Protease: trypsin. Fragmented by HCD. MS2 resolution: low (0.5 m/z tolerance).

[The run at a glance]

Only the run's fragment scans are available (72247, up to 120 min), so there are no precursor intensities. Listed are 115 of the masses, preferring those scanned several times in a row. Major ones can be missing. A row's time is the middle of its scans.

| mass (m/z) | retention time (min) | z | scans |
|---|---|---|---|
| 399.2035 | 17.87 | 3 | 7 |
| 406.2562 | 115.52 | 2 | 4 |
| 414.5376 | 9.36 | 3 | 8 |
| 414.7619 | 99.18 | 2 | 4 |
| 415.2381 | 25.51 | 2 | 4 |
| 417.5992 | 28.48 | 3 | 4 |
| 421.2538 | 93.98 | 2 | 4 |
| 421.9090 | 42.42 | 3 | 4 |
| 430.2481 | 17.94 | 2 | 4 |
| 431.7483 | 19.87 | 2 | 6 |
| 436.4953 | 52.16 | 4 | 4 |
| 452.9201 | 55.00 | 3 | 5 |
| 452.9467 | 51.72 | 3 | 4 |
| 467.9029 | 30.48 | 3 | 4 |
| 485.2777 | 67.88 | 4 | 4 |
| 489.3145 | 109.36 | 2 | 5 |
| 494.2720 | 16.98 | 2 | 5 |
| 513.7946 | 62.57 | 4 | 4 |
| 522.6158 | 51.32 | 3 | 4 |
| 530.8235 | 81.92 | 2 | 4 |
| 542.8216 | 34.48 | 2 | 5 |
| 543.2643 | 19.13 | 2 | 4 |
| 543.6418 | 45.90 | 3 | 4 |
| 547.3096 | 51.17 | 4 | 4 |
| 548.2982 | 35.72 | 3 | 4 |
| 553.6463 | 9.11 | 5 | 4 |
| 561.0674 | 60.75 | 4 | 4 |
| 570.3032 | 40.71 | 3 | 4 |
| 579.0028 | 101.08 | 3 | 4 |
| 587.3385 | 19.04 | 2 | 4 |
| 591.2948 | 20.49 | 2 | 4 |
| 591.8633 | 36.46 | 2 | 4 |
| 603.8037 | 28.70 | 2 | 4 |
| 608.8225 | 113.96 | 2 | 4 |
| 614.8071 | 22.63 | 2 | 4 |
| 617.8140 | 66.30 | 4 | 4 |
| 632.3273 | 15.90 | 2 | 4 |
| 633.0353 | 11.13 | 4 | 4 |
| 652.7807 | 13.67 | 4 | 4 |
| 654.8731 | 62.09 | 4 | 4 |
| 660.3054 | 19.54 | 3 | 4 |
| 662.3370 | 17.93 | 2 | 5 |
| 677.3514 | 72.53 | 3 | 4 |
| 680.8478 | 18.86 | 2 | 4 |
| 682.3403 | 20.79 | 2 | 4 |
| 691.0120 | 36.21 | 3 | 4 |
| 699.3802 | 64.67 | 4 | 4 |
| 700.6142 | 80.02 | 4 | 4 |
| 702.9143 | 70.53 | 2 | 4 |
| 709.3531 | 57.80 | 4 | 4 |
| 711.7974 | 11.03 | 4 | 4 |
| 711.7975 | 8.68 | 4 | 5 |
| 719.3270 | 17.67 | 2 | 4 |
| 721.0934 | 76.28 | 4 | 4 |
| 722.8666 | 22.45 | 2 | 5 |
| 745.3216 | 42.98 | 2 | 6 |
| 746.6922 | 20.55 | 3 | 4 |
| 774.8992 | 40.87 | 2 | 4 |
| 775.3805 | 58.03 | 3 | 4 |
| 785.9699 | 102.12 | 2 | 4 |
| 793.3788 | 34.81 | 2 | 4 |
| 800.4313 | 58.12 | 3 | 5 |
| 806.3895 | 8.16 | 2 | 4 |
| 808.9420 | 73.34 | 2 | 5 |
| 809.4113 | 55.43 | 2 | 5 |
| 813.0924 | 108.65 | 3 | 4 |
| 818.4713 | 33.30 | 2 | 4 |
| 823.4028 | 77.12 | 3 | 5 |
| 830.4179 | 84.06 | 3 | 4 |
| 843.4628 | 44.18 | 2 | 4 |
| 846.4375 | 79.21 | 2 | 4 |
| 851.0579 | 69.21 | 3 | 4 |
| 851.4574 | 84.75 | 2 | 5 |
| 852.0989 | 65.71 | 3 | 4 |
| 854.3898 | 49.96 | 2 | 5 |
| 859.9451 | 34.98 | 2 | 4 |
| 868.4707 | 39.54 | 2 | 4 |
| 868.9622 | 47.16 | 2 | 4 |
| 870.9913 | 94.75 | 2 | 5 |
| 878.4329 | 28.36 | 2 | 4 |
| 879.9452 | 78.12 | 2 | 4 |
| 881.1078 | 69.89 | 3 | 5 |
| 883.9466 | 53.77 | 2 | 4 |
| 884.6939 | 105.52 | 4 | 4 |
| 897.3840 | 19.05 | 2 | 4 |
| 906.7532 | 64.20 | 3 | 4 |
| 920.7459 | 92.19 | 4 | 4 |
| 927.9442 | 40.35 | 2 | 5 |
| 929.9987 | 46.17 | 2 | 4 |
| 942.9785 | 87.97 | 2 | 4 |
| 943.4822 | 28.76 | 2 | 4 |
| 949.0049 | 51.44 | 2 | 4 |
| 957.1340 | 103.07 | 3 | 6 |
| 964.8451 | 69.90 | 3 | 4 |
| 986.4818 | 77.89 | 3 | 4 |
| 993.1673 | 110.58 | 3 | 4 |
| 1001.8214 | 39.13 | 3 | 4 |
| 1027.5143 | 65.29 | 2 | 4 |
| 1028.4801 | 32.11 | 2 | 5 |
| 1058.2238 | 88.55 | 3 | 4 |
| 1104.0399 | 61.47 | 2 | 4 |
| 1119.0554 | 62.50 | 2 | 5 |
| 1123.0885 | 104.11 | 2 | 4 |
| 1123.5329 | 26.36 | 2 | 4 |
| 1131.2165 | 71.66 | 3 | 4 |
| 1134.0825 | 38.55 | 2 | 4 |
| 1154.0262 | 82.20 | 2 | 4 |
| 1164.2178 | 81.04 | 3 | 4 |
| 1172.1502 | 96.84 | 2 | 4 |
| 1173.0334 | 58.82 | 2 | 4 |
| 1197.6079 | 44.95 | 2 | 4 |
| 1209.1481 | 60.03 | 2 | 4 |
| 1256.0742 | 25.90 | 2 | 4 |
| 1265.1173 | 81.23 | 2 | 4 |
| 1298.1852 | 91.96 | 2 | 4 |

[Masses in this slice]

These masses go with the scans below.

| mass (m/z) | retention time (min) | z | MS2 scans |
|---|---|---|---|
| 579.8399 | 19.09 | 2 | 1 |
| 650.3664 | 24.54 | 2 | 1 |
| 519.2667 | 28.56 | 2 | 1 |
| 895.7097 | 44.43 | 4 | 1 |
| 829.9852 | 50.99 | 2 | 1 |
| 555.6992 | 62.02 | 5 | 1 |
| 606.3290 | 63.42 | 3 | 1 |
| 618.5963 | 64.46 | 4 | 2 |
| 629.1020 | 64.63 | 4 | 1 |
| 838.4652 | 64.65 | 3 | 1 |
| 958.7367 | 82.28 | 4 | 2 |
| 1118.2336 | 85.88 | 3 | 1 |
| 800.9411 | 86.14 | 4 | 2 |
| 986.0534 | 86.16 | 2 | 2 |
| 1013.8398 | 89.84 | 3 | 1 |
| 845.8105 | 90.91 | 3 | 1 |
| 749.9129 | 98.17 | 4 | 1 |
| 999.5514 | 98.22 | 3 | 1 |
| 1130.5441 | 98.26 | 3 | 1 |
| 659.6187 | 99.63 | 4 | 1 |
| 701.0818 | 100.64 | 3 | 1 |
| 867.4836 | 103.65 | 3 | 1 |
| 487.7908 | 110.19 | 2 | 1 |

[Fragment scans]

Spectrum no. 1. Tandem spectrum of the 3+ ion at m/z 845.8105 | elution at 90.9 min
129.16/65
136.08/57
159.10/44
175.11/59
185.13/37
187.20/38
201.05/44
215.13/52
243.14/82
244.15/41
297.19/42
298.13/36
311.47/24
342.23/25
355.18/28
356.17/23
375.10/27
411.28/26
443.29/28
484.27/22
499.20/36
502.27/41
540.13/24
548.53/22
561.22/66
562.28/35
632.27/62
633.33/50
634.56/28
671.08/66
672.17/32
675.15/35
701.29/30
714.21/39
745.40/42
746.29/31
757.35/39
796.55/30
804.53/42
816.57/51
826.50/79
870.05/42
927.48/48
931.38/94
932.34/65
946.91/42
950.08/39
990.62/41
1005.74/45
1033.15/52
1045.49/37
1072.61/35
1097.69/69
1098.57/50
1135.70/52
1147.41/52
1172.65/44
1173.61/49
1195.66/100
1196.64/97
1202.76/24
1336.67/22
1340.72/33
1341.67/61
Interpreted peaks: y1 = 175.11; y3 = 375.10; y5 = 561.22; y6 = 632.27; y7 = 745.40; y8 = 816.57; y9 = 931.38; y12 = 1172.65; y14 = 1340.72; y14(2+) = 671.08; y18(2+) = 870.05; y20(2+) = 990.62; y22(2+) = 1097.69; y23(2+) = 1147.41; b2 = 243.14; b3 = 342.23; b4 = 443.29; b11 = 1195.66; y24-18(2+) = 1202.76; b9-18(2+) = 484.27; a2 = 215.13; y9 isotope = 932.34
Top hit: IEVTIAK(ac)TSPLPAGAIDALAGELSR
Posterior probability: 60%

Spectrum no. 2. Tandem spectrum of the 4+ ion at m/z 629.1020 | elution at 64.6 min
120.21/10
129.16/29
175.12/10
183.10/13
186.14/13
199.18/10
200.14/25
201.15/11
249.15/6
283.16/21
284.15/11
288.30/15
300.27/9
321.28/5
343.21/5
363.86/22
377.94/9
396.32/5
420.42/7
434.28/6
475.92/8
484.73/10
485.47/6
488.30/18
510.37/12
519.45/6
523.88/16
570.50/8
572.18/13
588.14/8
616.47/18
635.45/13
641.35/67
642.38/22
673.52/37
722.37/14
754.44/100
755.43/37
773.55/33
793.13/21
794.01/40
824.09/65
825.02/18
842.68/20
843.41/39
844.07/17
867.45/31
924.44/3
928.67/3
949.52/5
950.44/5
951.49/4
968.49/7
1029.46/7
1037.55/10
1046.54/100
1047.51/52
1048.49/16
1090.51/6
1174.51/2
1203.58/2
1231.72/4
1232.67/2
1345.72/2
Interpreted peaks: none made
Top hit: not identified

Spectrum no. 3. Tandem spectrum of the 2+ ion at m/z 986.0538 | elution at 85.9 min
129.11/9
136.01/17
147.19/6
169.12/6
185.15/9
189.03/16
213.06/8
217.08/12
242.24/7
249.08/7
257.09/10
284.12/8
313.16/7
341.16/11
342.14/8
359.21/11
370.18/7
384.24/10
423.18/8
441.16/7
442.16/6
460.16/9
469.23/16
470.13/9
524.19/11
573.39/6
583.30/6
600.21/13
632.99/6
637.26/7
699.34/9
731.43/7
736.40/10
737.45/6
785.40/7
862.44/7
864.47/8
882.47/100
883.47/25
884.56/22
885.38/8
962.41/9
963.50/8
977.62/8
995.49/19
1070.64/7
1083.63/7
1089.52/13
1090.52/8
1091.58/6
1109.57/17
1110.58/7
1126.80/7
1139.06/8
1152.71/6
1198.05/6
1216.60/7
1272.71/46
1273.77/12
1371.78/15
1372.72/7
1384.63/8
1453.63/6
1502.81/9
Interpreted peaks: y1 = 147.19; y3 = 359.21; y4 = 460.16; y5 = 573.39; y7 = 785.40; y8 = 882.47; y9 = 995.49; y10 = 1109.57; y11 = 1272.71; y12 = 1371.78; y13 = 1502.81; b2 = 213.06; b3 = 341.16; b4 = 469.23; b5 = 600.21; b6 = 699.34; b7 = 862.44; b9 = 1089.52; y1-18 = 129.11; y8-18 = 864.47; b5-17 = 583.30; a2 = 185.15; a3 = 313.16; a4 = 441.16; Y immonium = 136.01; y8 isotope = 883.47; b9 isotope = 1090.52; y10 isotope = 1110.58; y11 isotope = 1273.77; y12 isotope = 1372.72
Top hit: VLQQMVYNLPPDITLVK
Posterior probability: 99%

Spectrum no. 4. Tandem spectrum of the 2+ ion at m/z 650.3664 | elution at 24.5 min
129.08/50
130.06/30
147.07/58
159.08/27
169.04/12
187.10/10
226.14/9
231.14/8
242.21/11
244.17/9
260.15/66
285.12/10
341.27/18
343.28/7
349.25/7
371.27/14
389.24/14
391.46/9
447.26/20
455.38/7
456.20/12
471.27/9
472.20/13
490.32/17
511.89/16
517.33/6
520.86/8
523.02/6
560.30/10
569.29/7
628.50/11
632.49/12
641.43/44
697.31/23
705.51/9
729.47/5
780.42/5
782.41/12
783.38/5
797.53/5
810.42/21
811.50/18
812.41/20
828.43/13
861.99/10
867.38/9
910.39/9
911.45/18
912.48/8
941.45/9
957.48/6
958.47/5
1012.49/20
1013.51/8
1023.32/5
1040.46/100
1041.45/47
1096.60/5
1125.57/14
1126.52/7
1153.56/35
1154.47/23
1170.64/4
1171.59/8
Interpreted peaks: y1 = 147.07; y2 = 260.15; y3 = 389.24; y4 = 490.32; y7 = 828.43; y8 = 957.48; b2 = 187.10; b3 = 343.28; b4 = 472.20; b5 = 569.29; b5(2+) = 285.12; b6 = 697.31; b6(2+) = 349.25; b7 = 810.42; b8 = 911.45; b8(2+) = 456.20; b9 = 1040.46; b9(2+) = 520.86; b10 = 1153.56; y1-18 = 129.08; y2-18 = 242.21; y3-18 = 371.27; y9-17 = 1096.60; b2-18 = 169.04; b9-17 = 1023.32; a2 = 159.08; a7 = 782.41; a9 = 1012.49; a10 = 1125.57; precursor-18(2+) = 641.43; b8 isotope = 912.48; b9 isotope = 1041.45; b10 isotope = 1154.47
Top hit: SVREPQLTELK
Posterior probability: 99%

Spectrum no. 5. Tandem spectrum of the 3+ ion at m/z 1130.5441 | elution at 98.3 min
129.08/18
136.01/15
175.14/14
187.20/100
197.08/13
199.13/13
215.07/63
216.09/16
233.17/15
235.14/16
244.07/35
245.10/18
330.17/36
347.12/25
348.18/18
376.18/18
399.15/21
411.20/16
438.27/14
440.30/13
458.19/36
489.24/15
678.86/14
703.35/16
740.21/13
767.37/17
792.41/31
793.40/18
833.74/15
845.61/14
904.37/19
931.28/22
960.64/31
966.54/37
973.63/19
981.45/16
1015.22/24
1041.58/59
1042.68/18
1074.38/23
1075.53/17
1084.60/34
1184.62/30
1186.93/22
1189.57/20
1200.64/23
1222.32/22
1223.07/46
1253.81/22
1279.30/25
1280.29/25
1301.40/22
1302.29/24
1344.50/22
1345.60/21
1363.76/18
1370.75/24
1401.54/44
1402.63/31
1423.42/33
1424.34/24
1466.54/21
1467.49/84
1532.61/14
Interpreted peaks: y3 = 438.27; y6 = 792.41; y8 = 960.64; y9 = 1074.38; y10 = 1189.57; y12 = 1401.54; y19(2+) = 1084.60; y21(2+) = 1223.07; y22(2+) = 1279.30; y23(2+) = 1344.50; y25(2+) = 1466.54; b2 = 215.07; b3 = 330.17; b4 = 458.19; y1-18 = 129.08; b2-18 = 197.08; b4-18 = 440.30; a2 = 187.20; Y immonium = 136.01; y6 isotope = 793.40; y9 isotope = 1075.53; y12 isotope = 1402.63
Top hit: TLDQPFMLYLAYNAPHLPN(deam)DNPAPEQYQK
Posterior probability: 70%
Other contenders: TLDQPFMLYLAYNAPHLPNDN(deam)PAPEQYQK [15%]
Same sequence; the site is what is uncertain.

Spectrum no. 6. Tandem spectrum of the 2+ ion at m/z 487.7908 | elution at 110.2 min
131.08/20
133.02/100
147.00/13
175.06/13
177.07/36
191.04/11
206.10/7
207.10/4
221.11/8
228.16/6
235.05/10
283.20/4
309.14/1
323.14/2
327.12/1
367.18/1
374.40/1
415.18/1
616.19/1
Interpreted peaks: none made
Top hit: not identified

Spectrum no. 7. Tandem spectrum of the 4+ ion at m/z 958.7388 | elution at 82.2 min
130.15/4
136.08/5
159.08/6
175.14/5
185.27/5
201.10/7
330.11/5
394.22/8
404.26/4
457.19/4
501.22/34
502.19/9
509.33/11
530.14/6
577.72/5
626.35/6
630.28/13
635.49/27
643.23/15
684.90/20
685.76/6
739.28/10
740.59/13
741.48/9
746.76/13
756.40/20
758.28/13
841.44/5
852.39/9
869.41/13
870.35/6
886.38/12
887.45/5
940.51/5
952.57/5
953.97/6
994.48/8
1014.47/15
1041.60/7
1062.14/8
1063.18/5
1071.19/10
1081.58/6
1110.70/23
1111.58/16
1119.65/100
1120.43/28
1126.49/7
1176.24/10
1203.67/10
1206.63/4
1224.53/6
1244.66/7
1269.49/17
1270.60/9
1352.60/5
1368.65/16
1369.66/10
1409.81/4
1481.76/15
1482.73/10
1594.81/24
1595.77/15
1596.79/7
Interpreted peaks: y1 = 175.14; y4 = 404.26; y5 = 501.22; y6 = 630.28; y7 = 758.28; y8 = 886.38; y9 = 1014.47; y11 = 1244.66; y19(2+) = 1071.19; y20(2+) = 1119.65; y20(3+) = 746.76; y21(2+) = 1176.24; b2 = 201.10; b3 = 330.11; b6 = 643.23; b9 = 1041.60; b10(2+) = 577.72; b11 = 1269.49; b11(2+) = 635.49; b12 = 1368.65; b12(2+) = 684.90; b13 = 1481.76; b14 = 1594.81; b18(2+) = 994.48; b25(2+) = 1409.81; y8-17 = 869.41; y20-18(2+) = 1110.70; W immonium = 159.08; y5 isotope = 502.19; y8-17 isotope = 870.35; y8 isotope = 887.45; b11 isotope = 1270.60; b12 isotope = 1369.66; b13 isotope = 1482.73; b14 isotope = 1595.77
Top hit: AEELAEERILDVLIPPAKNN(deam)WGQTEQQQEPSAAR
Posterior probability: 40%
Other contenders: AEELAEERILDVLIPPAKN(deam)NWGQTEQQQEPSAAR [35%]; AEELAEERILDVLIPPAKNNWGQ(deam)TEQQQEPSAAR [15%]
Same sequence; the site is what is uncertain.

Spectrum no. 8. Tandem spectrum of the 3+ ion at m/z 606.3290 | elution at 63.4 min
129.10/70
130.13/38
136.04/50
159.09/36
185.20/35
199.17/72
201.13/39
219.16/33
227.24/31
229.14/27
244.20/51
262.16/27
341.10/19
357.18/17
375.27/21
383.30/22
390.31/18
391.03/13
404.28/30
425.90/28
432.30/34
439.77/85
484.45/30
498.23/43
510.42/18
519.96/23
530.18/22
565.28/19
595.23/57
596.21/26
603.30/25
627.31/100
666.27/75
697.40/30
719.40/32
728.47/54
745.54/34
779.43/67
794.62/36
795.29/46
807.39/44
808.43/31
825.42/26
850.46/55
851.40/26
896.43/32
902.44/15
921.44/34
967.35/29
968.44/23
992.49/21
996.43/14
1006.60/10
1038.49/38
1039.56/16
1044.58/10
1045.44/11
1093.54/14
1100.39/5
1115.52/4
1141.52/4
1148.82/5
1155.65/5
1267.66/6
Interpreted peaks: y2 = 262.16; y3 = 375.27; y4 = 432.30; y5 = 595.23; y6 = 666.27; y7 = 779.43; y7(2+) = 390.31; y8 = 850.46; y8(2+) = 425.90; y9 = 921.44; y10 = 992.49; y11 = 1093.54; b3 = 383.30; b4 = 498.23; b5 = 627.31; b7 = 825.42; b8 = 896.43; b9 = 967.35; b9(2+) = 484.45; b10 = 1038.49; b10(2+) = 519.96; y3-18 = 357.18; b7-18 = 807.39; a1 = 129.10; b12-17(2+) or b12-18(2+) = 603.30; Y immonium = 136.04; y5 isotope = 596.21; y8 isotope = 851.40; b10 isotope = 1039.56
Top hit: RIIN(deam)EPTAAALAYGLDK
Posterior probability: 50%
Other contenders: RIIN(deam)EPTAAAIAYGLDK [50%]
I/L variants: identical fragment masses.

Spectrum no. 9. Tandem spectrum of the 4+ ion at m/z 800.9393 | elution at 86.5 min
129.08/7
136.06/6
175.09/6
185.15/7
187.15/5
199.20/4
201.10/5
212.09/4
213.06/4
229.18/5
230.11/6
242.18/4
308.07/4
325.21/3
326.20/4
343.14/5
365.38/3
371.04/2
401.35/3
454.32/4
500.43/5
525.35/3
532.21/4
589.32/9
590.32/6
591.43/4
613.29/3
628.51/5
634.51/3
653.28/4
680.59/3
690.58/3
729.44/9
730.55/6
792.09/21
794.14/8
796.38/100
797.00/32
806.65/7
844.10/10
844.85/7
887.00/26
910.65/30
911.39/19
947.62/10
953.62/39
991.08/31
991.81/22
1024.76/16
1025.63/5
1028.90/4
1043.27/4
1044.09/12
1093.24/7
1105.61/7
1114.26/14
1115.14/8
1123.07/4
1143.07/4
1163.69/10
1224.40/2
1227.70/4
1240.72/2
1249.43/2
Interpreted peaks: y1 = 175.09; y3 = 401.35; y4 = 500.43; y5 = 628.51; y6 = 729.44; y6(2+) = 365.38; y15(2+) = 910.65; y17(2+) = 1024.76; y24(3+) = 953.62; b2 = 230.11; b3 = 343.14; b17(2+) = 991.81; y24-18(3+) = 947.62; b2-18 = 212.09; b2-17 = 213.06; b3-18 = 325.21; b3-17 = 326.20; b4-17 = 454.32; b5-17 = 525.35; b6-17 = 653.28; precursor-18(4+) = 796.38
Top hit: QTLQAQLTRLDLVSREEFDVQ(deam)TQVLLR
Posterior probability: 40%
Other contenders: QTLQAQLTRLDLVSR(cit)EEFDVQTQVLLR [15%]; QTLQAQ(deam)LTRLDLVSREEFDVQTQVLLR [10%]; QTLQAQLTRLDLVSREEFDVQTQVLLR at M+1 [5%]

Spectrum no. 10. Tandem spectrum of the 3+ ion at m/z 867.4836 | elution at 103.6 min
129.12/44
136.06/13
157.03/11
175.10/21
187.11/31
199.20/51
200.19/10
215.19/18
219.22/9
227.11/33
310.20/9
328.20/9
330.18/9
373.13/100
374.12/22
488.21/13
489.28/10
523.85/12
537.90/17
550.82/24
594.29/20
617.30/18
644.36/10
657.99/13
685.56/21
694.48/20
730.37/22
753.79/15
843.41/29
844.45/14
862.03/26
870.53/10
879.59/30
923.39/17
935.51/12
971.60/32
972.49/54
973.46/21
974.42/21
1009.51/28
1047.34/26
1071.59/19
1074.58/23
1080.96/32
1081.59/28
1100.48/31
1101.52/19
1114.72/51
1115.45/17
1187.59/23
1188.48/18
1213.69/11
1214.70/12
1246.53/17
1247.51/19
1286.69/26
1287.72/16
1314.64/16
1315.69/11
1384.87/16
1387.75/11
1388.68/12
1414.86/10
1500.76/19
Interpreted peaks: y1 = 175.10; y3 = 373.13; y3(2+) = 187.11; y4 = 488.21; y5 = 617.30; y6 = 730.37; y7 = 843.41; y8 = 972.49; y9 = 1100.48; y9(2+) = 550.82; y10 = 1213.69; y11 = 1314.64; y11(2+) = 657.99; y20(3+) = 753.79; b2 = 227.11; b10 = 1074.58; b10(2+) = 537.90; b11(2+) = 594.29; b12 = 1286.69; b13 = 1387.75; b13(2+) = 694.48; b14 = 1500.76; b16(2+) = 879.59; b20(2+) = 1114.72; y1-18 = 157.03; b13-18(2+) = 685.56; a2 = 199.20; b8 or b16-18(2+) = 870.53; b11 or y21(2+) = 1187.59; y3 isotope = 374.12; y7 isotope = 844.45; y8 isotope = 973.46; b12 isotope = 1287.72; y11 isotope = 1315.69
Top hit: LIDGRESVGFLVTIKELLEDPTR
Posterior probability: 99%

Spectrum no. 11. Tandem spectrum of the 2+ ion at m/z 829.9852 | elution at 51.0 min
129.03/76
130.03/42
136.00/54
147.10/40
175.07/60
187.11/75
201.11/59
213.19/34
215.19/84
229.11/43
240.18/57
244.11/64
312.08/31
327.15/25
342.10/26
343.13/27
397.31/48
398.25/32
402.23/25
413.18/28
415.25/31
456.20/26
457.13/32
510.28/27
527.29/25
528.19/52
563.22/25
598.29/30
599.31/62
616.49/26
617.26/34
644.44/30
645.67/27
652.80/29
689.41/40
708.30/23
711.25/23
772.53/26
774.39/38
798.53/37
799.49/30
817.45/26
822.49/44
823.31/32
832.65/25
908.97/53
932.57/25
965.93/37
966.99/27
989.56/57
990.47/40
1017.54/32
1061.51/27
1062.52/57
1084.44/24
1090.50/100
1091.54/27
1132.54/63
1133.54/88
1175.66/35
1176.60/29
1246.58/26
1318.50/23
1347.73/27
Interpreted peaks: none made
Top hit: not identified

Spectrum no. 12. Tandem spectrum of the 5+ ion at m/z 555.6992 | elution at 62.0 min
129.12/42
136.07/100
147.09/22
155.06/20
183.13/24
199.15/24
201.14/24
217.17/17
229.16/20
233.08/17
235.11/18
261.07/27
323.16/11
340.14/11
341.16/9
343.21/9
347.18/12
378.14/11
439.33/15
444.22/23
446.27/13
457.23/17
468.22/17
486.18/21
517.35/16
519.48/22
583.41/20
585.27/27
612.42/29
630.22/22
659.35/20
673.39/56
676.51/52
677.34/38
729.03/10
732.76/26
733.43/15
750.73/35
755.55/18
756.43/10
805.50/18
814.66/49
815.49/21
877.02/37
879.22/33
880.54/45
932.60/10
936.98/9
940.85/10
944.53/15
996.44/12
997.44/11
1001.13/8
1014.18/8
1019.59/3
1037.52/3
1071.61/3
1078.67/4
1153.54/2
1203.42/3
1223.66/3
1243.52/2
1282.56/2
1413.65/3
Interpreted peaks: y1 = 147.09; y3 = 347.18; y4 = 446.27; y5 = 517.35; y9 = 1037.52; y9(2+) = 519.48; y11 = 1223.66; y11(2+) = 612.42; y13(2+) = 750.73; y14(2+) = 814.66; y15(2+) = 880.54; y16(2+) = 936.98; y18(2+) = 1014.18; y18(3+) = 676.51; b4 = 486.18; b5 = 585.27; b7 = 805.50; b23(3+) = 877.02; y9-18 = 1019.59; b4-18 = 468.22; a2 = 229.16; b2(2+) or y1-18 = 129.12; Y immonium = 136.07
Top hit: KQQTVYGPLMEYIADNRIHAVSIK
Posterior probability: 99%

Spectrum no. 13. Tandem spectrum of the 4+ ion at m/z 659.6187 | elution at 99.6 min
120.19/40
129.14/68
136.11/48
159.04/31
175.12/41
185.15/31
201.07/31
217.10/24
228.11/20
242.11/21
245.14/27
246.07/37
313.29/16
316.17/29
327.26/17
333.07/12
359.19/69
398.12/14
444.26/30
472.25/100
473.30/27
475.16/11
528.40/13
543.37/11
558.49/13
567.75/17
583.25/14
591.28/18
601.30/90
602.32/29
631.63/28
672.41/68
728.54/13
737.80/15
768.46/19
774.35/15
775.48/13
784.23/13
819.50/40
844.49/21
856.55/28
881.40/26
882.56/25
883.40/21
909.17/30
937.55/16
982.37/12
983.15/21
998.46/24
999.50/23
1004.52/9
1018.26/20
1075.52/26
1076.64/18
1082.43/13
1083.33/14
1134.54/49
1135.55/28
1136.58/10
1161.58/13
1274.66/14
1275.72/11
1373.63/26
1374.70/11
Interpreted peaks: y1 = 175.12; y2 = 246.07; y3 = 359.19; y4 = 472.25; y5 = 601.30; y6 = 672.41; y10 = 1134.54; y10(2+) = 567.75; y13(2+) = 737.80; b2 = 228.11; b4 = 398.12; b8 = 768.46; b11 = 1161.58; b12 = 1274.66; b13 = 1373.63; b17(2+) = 909.17; b18(2+) = 982.37; b19(2+) = 1018.26; b20(2+) = 1082.43; y7 or y14(2+) = 819.50; b10 or y18(2+) = 998.46; F immonium = 120.19; Y immonium = 136.11; y4 isotope = 473.30; y5 isotope = 602.32; y10 isotope = 1135.55; b12 isotope = 1275.72; b13 isotope = 1374.70
Top hit: VKGLELGADDYLVKPFAFAELLAR
Posterior probability: 99%

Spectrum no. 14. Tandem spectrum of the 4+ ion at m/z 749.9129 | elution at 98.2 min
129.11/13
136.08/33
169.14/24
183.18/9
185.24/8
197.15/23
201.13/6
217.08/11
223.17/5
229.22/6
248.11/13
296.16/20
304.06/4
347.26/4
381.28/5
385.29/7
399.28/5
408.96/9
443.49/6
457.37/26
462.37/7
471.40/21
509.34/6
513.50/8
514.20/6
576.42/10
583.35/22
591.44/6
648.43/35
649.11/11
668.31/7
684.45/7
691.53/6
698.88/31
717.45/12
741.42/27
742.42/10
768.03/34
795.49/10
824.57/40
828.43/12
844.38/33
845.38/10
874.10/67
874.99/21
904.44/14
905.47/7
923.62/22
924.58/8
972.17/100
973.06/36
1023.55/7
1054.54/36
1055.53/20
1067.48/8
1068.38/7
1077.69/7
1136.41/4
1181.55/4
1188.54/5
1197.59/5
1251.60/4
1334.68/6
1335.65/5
Interpreted peaks: y2 = 248.11; y3 = 347.26; y11 = 1334.68; y13(2+) = 768.03; y14(2+) = 824.57; y15(2+) = 874.10; y15(3+) = 583.35; y16(2+) = 923.62; y17(2+) = 972.17; y17(3+) = 648.43; b2 = 217.08; b3 = 304.06; b8 = 844.38; b9(2+) = 471.40; b10 = 1054.54; b11(2+) = 576.42; y1-18 = 129.11; b4-18 = 399.28; b17-18(2+) = 904.44; Y immonium = 136.08; b8 isotope = 845.38; b10 isotope = 1055.53; y11 isotope = 1335.65
Top hit: TDSIEKGLPIPVVITVYADRSFTFVTK
Posterior probability: 99%

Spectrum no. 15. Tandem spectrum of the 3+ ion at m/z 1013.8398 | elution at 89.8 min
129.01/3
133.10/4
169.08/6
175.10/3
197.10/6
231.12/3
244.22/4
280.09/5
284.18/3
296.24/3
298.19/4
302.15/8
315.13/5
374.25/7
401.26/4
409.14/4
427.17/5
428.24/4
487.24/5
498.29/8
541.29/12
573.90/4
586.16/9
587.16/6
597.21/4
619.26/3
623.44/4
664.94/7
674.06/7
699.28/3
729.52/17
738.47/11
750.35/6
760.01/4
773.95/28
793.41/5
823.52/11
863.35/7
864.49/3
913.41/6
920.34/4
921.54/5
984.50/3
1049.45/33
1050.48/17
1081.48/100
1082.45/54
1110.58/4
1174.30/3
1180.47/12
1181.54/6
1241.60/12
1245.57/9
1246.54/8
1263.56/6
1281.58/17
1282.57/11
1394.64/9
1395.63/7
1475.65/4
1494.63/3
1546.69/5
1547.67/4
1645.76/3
Interpreted peaks: y1 = 175.10; y3 = 374.25; y5(2+) = 302.15; y7 = 913.41; y8 = 984.50; y9 = 1081.48; y9(2+) = 541.29; y10 = 1180.47; y11 = 1281.58; y12 = 1394.64; b7 = 863.35; b8 = 920.34; b9 = 1049.45; b10(2+) = 573.90; b11 = 1245.57; b11(2+) = 623.44; b13 = 1475.65; b14 = 1546.69; b14(2+) = 773.95; b15 = 1645.76; b15(2+) = 823.52; y5-17 = 586.16; y11-18 = 1263.56; b13-18(2+) = 729.52; b17-18(2+) = 921.54; a2 = 244.22; a3 = 315.13; b13(2+) or y13-18(2+) = 738.47; b7 isotope = 864.49; b9 isotope = 1050.48; y9 isotope = 1082.45; y10 isotope = 1181.54; b11 isotope = 1246.54; y11 isotope = 1282.57; y12 isotope = 1395.63; b14 isotope = 1547.67
Top hit: K(ac)TAEDYLGEPVTEAVITVPAYFNDAQR
Posterior probability: 35%
Other contenders: (ac)-KTAEDYLGEPVTEAVITVPAYFNDAQR [5%]
Same sequence; the site is what is uncertain.

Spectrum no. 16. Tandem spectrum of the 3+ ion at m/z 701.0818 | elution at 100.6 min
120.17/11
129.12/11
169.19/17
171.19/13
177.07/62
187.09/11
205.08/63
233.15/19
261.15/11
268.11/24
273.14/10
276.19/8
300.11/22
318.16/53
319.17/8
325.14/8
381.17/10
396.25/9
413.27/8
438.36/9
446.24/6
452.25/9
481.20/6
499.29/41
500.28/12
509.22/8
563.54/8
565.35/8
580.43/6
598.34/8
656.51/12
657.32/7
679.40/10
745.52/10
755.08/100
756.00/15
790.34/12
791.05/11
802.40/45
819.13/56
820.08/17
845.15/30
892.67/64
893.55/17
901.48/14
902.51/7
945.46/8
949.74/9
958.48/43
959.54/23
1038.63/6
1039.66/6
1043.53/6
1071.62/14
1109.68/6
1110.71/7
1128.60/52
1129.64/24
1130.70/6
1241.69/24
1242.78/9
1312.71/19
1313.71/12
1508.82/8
Interpreted peaks: y4 = 499.29; y5 = 598.34; y6 = 745.52; y7 = 802.40; y8 = 901.48; y9 = 958.48; y10 = 1071.62; y11 = 1128.60; y12 = 1241.69; y13 = 1312.71; y13(3+) = 438.36; y15 = 1508.82; y15(2+) = 755.08; y16(2+) = 790.34; y17(2+) = 819.13; y18(2+) = 892.67; b2 = 205.08; b3 = 318.16; b4(2+) = 233.15; y1-18 = 129.12; y4-18 = 481.20; y5-18 = 580.43; b2-18 = 187.09; b3-18 = 300.11; b12-18(2+) = 563.54; a2 = 177.07; a10 = 945.46; F immonium = 120.17; y4 isotope = 500.28; y8 isotope = 902.51; y9 isotope = 959.54; y11 isotope = 1129.64; y12 isotope = 1242.78; y13 isotope = 1313.71
Top hit: GFLFGAPVALGLGVGFVPVRK
Posterior probability: 99%

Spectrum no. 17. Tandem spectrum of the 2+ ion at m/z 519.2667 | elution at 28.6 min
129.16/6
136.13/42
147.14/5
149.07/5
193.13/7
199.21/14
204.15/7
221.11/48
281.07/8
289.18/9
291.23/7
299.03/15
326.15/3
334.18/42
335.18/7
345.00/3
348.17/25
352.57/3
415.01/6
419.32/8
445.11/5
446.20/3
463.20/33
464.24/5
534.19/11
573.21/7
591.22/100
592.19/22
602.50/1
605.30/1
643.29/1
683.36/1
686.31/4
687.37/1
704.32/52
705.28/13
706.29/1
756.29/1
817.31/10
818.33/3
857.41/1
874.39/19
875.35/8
Interpreted peaks: y1 = 147.14; y2 = 204.15; y3 = 291.23; y4 = 348.17; y5 = 463.20; y6 = 534.19; y7 = 591.22; y8 = 704.32; y8(2+) = 352.57; b2 = 221.11; b3 = 334.18; y1-18 = 129.16; y5-18 = 445.11; y7-18 = 573.21; y8-18 = 686.31; y10-17 = 857.41; a2 = 193.13; a4 = 419.32; y9 or b9-17 = 817.31; y10 or b10-17 = 874.39; y5 isotope = 464.24; y7 isotope = 592.19; y8 isotope = 705.28
Top hit: YGLIGAN(deam)GSGK
Posterior probability: 99%

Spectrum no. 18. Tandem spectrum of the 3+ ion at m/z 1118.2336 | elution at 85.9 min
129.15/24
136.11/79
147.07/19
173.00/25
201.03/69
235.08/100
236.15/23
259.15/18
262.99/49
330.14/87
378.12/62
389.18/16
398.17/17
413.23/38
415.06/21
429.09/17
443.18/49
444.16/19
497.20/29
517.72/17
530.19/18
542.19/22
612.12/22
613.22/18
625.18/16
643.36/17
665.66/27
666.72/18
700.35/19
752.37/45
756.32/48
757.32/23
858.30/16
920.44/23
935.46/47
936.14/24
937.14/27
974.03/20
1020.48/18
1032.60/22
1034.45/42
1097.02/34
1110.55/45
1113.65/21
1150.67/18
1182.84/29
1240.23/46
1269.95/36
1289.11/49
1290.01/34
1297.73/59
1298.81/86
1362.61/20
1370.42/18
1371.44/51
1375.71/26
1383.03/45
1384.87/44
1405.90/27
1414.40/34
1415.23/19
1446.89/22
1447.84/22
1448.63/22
Interpreted peaks: y1 = 147.07; y3 = 413.23; y6 = 752.37; y9 = 1034.45; y9(2+) = 517.72; y21(2+) = 1269.95; b2 = 201.03; b3 = 330.14; b4 = 443.18; b5 = 542.19; b7 = 700.35; b12 = 1375.71; b15(2+) = 858.30; b25(2+) = 1414.40; y1-18 = 129.15; y2-17 = 259.15; y8-17 = 920.44; y25-18(2+) = 1446.89; a2 = 173.00; Y immonium = 136.11; b4 isotope = 444.16
Top hit: AEEIVASDPEK(carb)YLLLQQFSNPANPEIHEK
Posterior probability: 65%

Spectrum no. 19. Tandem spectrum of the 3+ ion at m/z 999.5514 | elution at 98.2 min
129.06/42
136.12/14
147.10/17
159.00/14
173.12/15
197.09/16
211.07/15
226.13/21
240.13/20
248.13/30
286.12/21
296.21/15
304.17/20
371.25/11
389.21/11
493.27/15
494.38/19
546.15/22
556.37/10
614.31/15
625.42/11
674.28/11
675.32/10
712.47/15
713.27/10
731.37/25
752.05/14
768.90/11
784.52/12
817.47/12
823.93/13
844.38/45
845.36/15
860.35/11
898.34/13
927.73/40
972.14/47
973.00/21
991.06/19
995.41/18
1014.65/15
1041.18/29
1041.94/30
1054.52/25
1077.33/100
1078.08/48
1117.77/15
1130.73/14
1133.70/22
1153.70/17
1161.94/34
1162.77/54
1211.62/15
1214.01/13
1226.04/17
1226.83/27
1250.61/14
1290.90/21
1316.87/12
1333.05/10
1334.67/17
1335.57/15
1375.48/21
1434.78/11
The same neutral mass as scan 14, in a different charge state and at about the same time. The peaks in common include that scan's b3, b8, b10, y2, y11 and y17(2+).
Interpreted peaks: y1 = 147.10; y2 = 248.13; y4 = 494.38; y8(2+) = 493.27; y11 = 1334.67; y17(2+) = 972.14; y19(2+) = 1077.33; y20(2+) = 1133.70; y21(2+) = 1161.94; y22(2+) = 1226.04; y23(2+) = 1290.90; y25(3+) = 927.73; b3 = 304.17; b5 = 546.15; b6 = 674.28; b7 = 731.37; b8 = 844.38; b10 = 1054.52; b12 = 1250.61; b25(2+) = 1375.48; y1-18 = 129.06; b3-18 = 286.12; b24-18(2+) = 1316.87; a4 = 389.21; Y immonium = 136.12; b8 isotope = 845.36; y11 isotope = 1335.57
Top hit: TDSIEKGLPIPVVITVYADRSFTFVTK
Posterior probability: 99%

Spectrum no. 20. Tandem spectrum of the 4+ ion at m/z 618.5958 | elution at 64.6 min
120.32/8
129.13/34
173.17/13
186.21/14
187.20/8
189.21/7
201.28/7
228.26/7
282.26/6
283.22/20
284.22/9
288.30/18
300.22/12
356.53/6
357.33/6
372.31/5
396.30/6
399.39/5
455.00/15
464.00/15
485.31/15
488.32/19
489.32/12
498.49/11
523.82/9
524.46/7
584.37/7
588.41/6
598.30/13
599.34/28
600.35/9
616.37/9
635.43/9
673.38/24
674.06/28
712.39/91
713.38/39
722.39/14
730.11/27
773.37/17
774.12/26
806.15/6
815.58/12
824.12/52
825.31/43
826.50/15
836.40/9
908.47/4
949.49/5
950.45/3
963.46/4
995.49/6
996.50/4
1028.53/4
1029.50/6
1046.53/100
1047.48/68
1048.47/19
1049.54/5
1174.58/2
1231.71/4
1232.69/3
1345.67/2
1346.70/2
Interpreted peaks: y2 = 288.30; y4 = 488.32; y5 = 635.43; y6 = 722.39; y7 = 836.40; y8 = 949.49; y9 = 1046.53; y9(2+) = 523.82; y10 = 1174.58; y11 = 1231.71; y11(2+) = 616.37; y12 = 1345.67; y12(2+) = 673.38; y13(2+) = 730.11; y14(2+) = 773.37; y15(2+) = 824.12; b2 = 129.13; b3 = 228.26; b7 = 599.34; b7(2+) = 300.22; b8 = 712.39; b10(2+) = 464.00; y9-17 = 1029.50; b10-18 = 908.47; b11-18 = 995.49; b7 isotope = 600.35; y8 isotope = 950.45; y9 isotope = 1047.48; y11 isotope = 1232.69; y12 isotope = 1346.70
Top hit: AGVKAGDIITSLNGKPLNSFAELR
Posterior probability: 99%

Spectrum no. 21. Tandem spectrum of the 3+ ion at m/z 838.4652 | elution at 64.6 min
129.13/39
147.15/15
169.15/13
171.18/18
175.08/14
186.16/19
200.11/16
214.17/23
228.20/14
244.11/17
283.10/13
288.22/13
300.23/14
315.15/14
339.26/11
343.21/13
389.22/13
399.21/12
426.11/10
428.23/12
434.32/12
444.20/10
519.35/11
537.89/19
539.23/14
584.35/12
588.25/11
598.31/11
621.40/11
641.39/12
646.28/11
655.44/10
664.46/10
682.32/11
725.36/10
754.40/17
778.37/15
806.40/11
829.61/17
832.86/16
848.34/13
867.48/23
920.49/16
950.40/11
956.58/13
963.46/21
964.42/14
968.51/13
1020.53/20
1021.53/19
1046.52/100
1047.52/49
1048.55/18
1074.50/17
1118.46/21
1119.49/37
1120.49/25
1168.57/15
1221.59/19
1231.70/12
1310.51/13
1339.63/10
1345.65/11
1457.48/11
Interpreted peaks: none made
Top hit: no peptide assigned

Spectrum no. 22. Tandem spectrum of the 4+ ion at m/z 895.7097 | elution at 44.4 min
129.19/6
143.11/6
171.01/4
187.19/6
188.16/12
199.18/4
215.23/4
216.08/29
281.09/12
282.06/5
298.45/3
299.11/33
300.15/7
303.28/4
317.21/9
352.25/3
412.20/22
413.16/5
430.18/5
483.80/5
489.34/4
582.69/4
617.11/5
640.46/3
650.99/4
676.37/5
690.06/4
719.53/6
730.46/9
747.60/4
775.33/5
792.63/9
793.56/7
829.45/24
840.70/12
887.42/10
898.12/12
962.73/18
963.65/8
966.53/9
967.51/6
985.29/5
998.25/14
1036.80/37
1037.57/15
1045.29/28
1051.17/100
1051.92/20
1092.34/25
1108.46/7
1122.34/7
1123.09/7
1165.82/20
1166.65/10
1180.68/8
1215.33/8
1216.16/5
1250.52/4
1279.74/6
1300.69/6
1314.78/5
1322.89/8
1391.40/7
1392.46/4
Interpreted peaks: y2 = 303.28; y4 = 489.34; y6 = 730.46; y7 = 829.45; y8 = 966.53; y8(2+) = 483.80; y10 = 1180.68; y11 = 1279.74; y11(2+) = 640.46; y13(2+) = 719.53; y15(2+) = 840.70; y16(2+) = 898.12; y17(2+) = 962.73; y18(2+) = 998.25; y20(2+) = 1092.34; y21(2+) = 1165.82; y22(2+) = 1215.33; y24(2+) = 1322.89; y25(2+) = 1391.40; y28(3+) = 1051.17; b2 = 216.08; b3 = 317.21; b4 = 430.18; b11 = 1250.52; y1-18 = 129.19; b3-18 = 299.11; b4-18 = 412.20; a2 = 188.16; y8 isotope = 967.51
Top hit: NTTIPTK(carb)HSQVFSTAEDNQSAVTIHVLQGERK
Posterior probability: 85%

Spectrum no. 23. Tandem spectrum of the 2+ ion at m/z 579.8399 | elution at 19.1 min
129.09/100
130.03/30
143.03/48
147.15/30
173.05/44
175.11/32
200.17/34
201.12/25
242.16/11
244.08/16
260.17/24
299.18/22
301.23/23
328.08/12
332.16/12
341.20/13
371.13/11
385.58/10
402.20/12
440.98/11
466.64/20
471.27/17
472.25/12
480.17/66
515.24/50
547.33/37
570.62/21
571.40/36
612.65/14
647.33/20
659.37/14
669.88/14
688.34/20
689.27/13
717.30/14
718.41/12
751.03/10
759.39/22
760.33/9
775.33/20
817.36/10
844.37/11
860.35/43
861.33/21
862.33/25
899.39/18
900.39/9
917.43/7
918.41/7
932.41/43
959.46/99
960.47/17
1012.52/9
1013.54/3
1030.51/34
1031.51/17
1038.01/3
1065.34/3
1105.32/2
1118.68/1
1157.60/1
Interpreted peaks: none made
Top hit: no reliable match

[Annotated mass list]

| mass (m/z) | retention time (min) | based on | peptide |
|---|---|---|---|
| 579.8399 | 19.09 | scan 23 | no label |
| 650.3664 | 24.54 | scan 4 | SVREPQLTELK |
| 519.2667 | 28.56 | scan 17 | YGLIGAN(deam)GSGK |
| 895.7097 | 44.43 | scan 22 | NTTIPTK(carb)HSQVFSTAEDNQSAVTIHVLQGERK |
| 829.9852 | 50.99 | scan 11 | no label |
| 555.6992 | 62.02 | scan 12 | KQQTVYGPLMEYIADNRIHAVSIK |
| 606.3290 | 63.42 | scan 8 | RIIN(deam)EPTAAALAYGLDK (I or L uncertain) |
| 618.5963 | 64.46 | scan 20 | AGVKAGDIITSLNGKPLNSFAELR |
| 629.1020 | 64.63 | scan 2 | no label |
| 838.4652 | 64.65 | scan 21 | no label |
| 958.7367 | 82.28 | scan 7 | AEELAEERILDVLIPPAKNN(deam)WGQTEQQQEPSAAR (site uncertain) |
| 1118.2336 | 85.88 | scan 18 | AEEIVASDPEK(carb)YLLLQQFSNPANPEIHEK (uncertain) |
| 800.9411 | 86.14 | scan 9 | QTLQAQLTRLDLVSREEFDVQ(deam)TQVLLR (only a guess) |
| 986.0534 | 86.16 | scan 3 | VLQQMVYNLPPDITLVK |
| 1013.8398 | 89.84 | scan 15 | K(ac)TAEDYLGEPVTEAVITVPAYFNDAQR (only a guess) |
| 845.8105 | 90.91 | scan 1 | IEVTIAK(ac)TSPLPAGAIDALAGELSR (uncertain) |
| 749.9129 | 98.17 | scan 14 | TDSIEKGLPIPVVITVYADRSFTFVTK |
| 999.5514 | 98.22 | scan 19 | TDSIEKGLPIPVVITVYADRSFTFVTK |
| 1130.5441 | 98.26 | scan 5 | TLDQPFMLYLAYNAPHLPN(deam)DNPAPEQYQK (site uncertain) |
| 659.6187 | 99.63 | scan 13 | VKGLELGADDYLVKPFAFAELLAR |
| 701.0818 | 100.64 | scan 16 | GFLFGAPVALGLGVGFVPVRK |
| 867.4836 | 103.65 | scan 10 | LIDGRESVGFLVTIKELLEDPTR |
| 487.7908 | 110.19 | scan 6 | no label |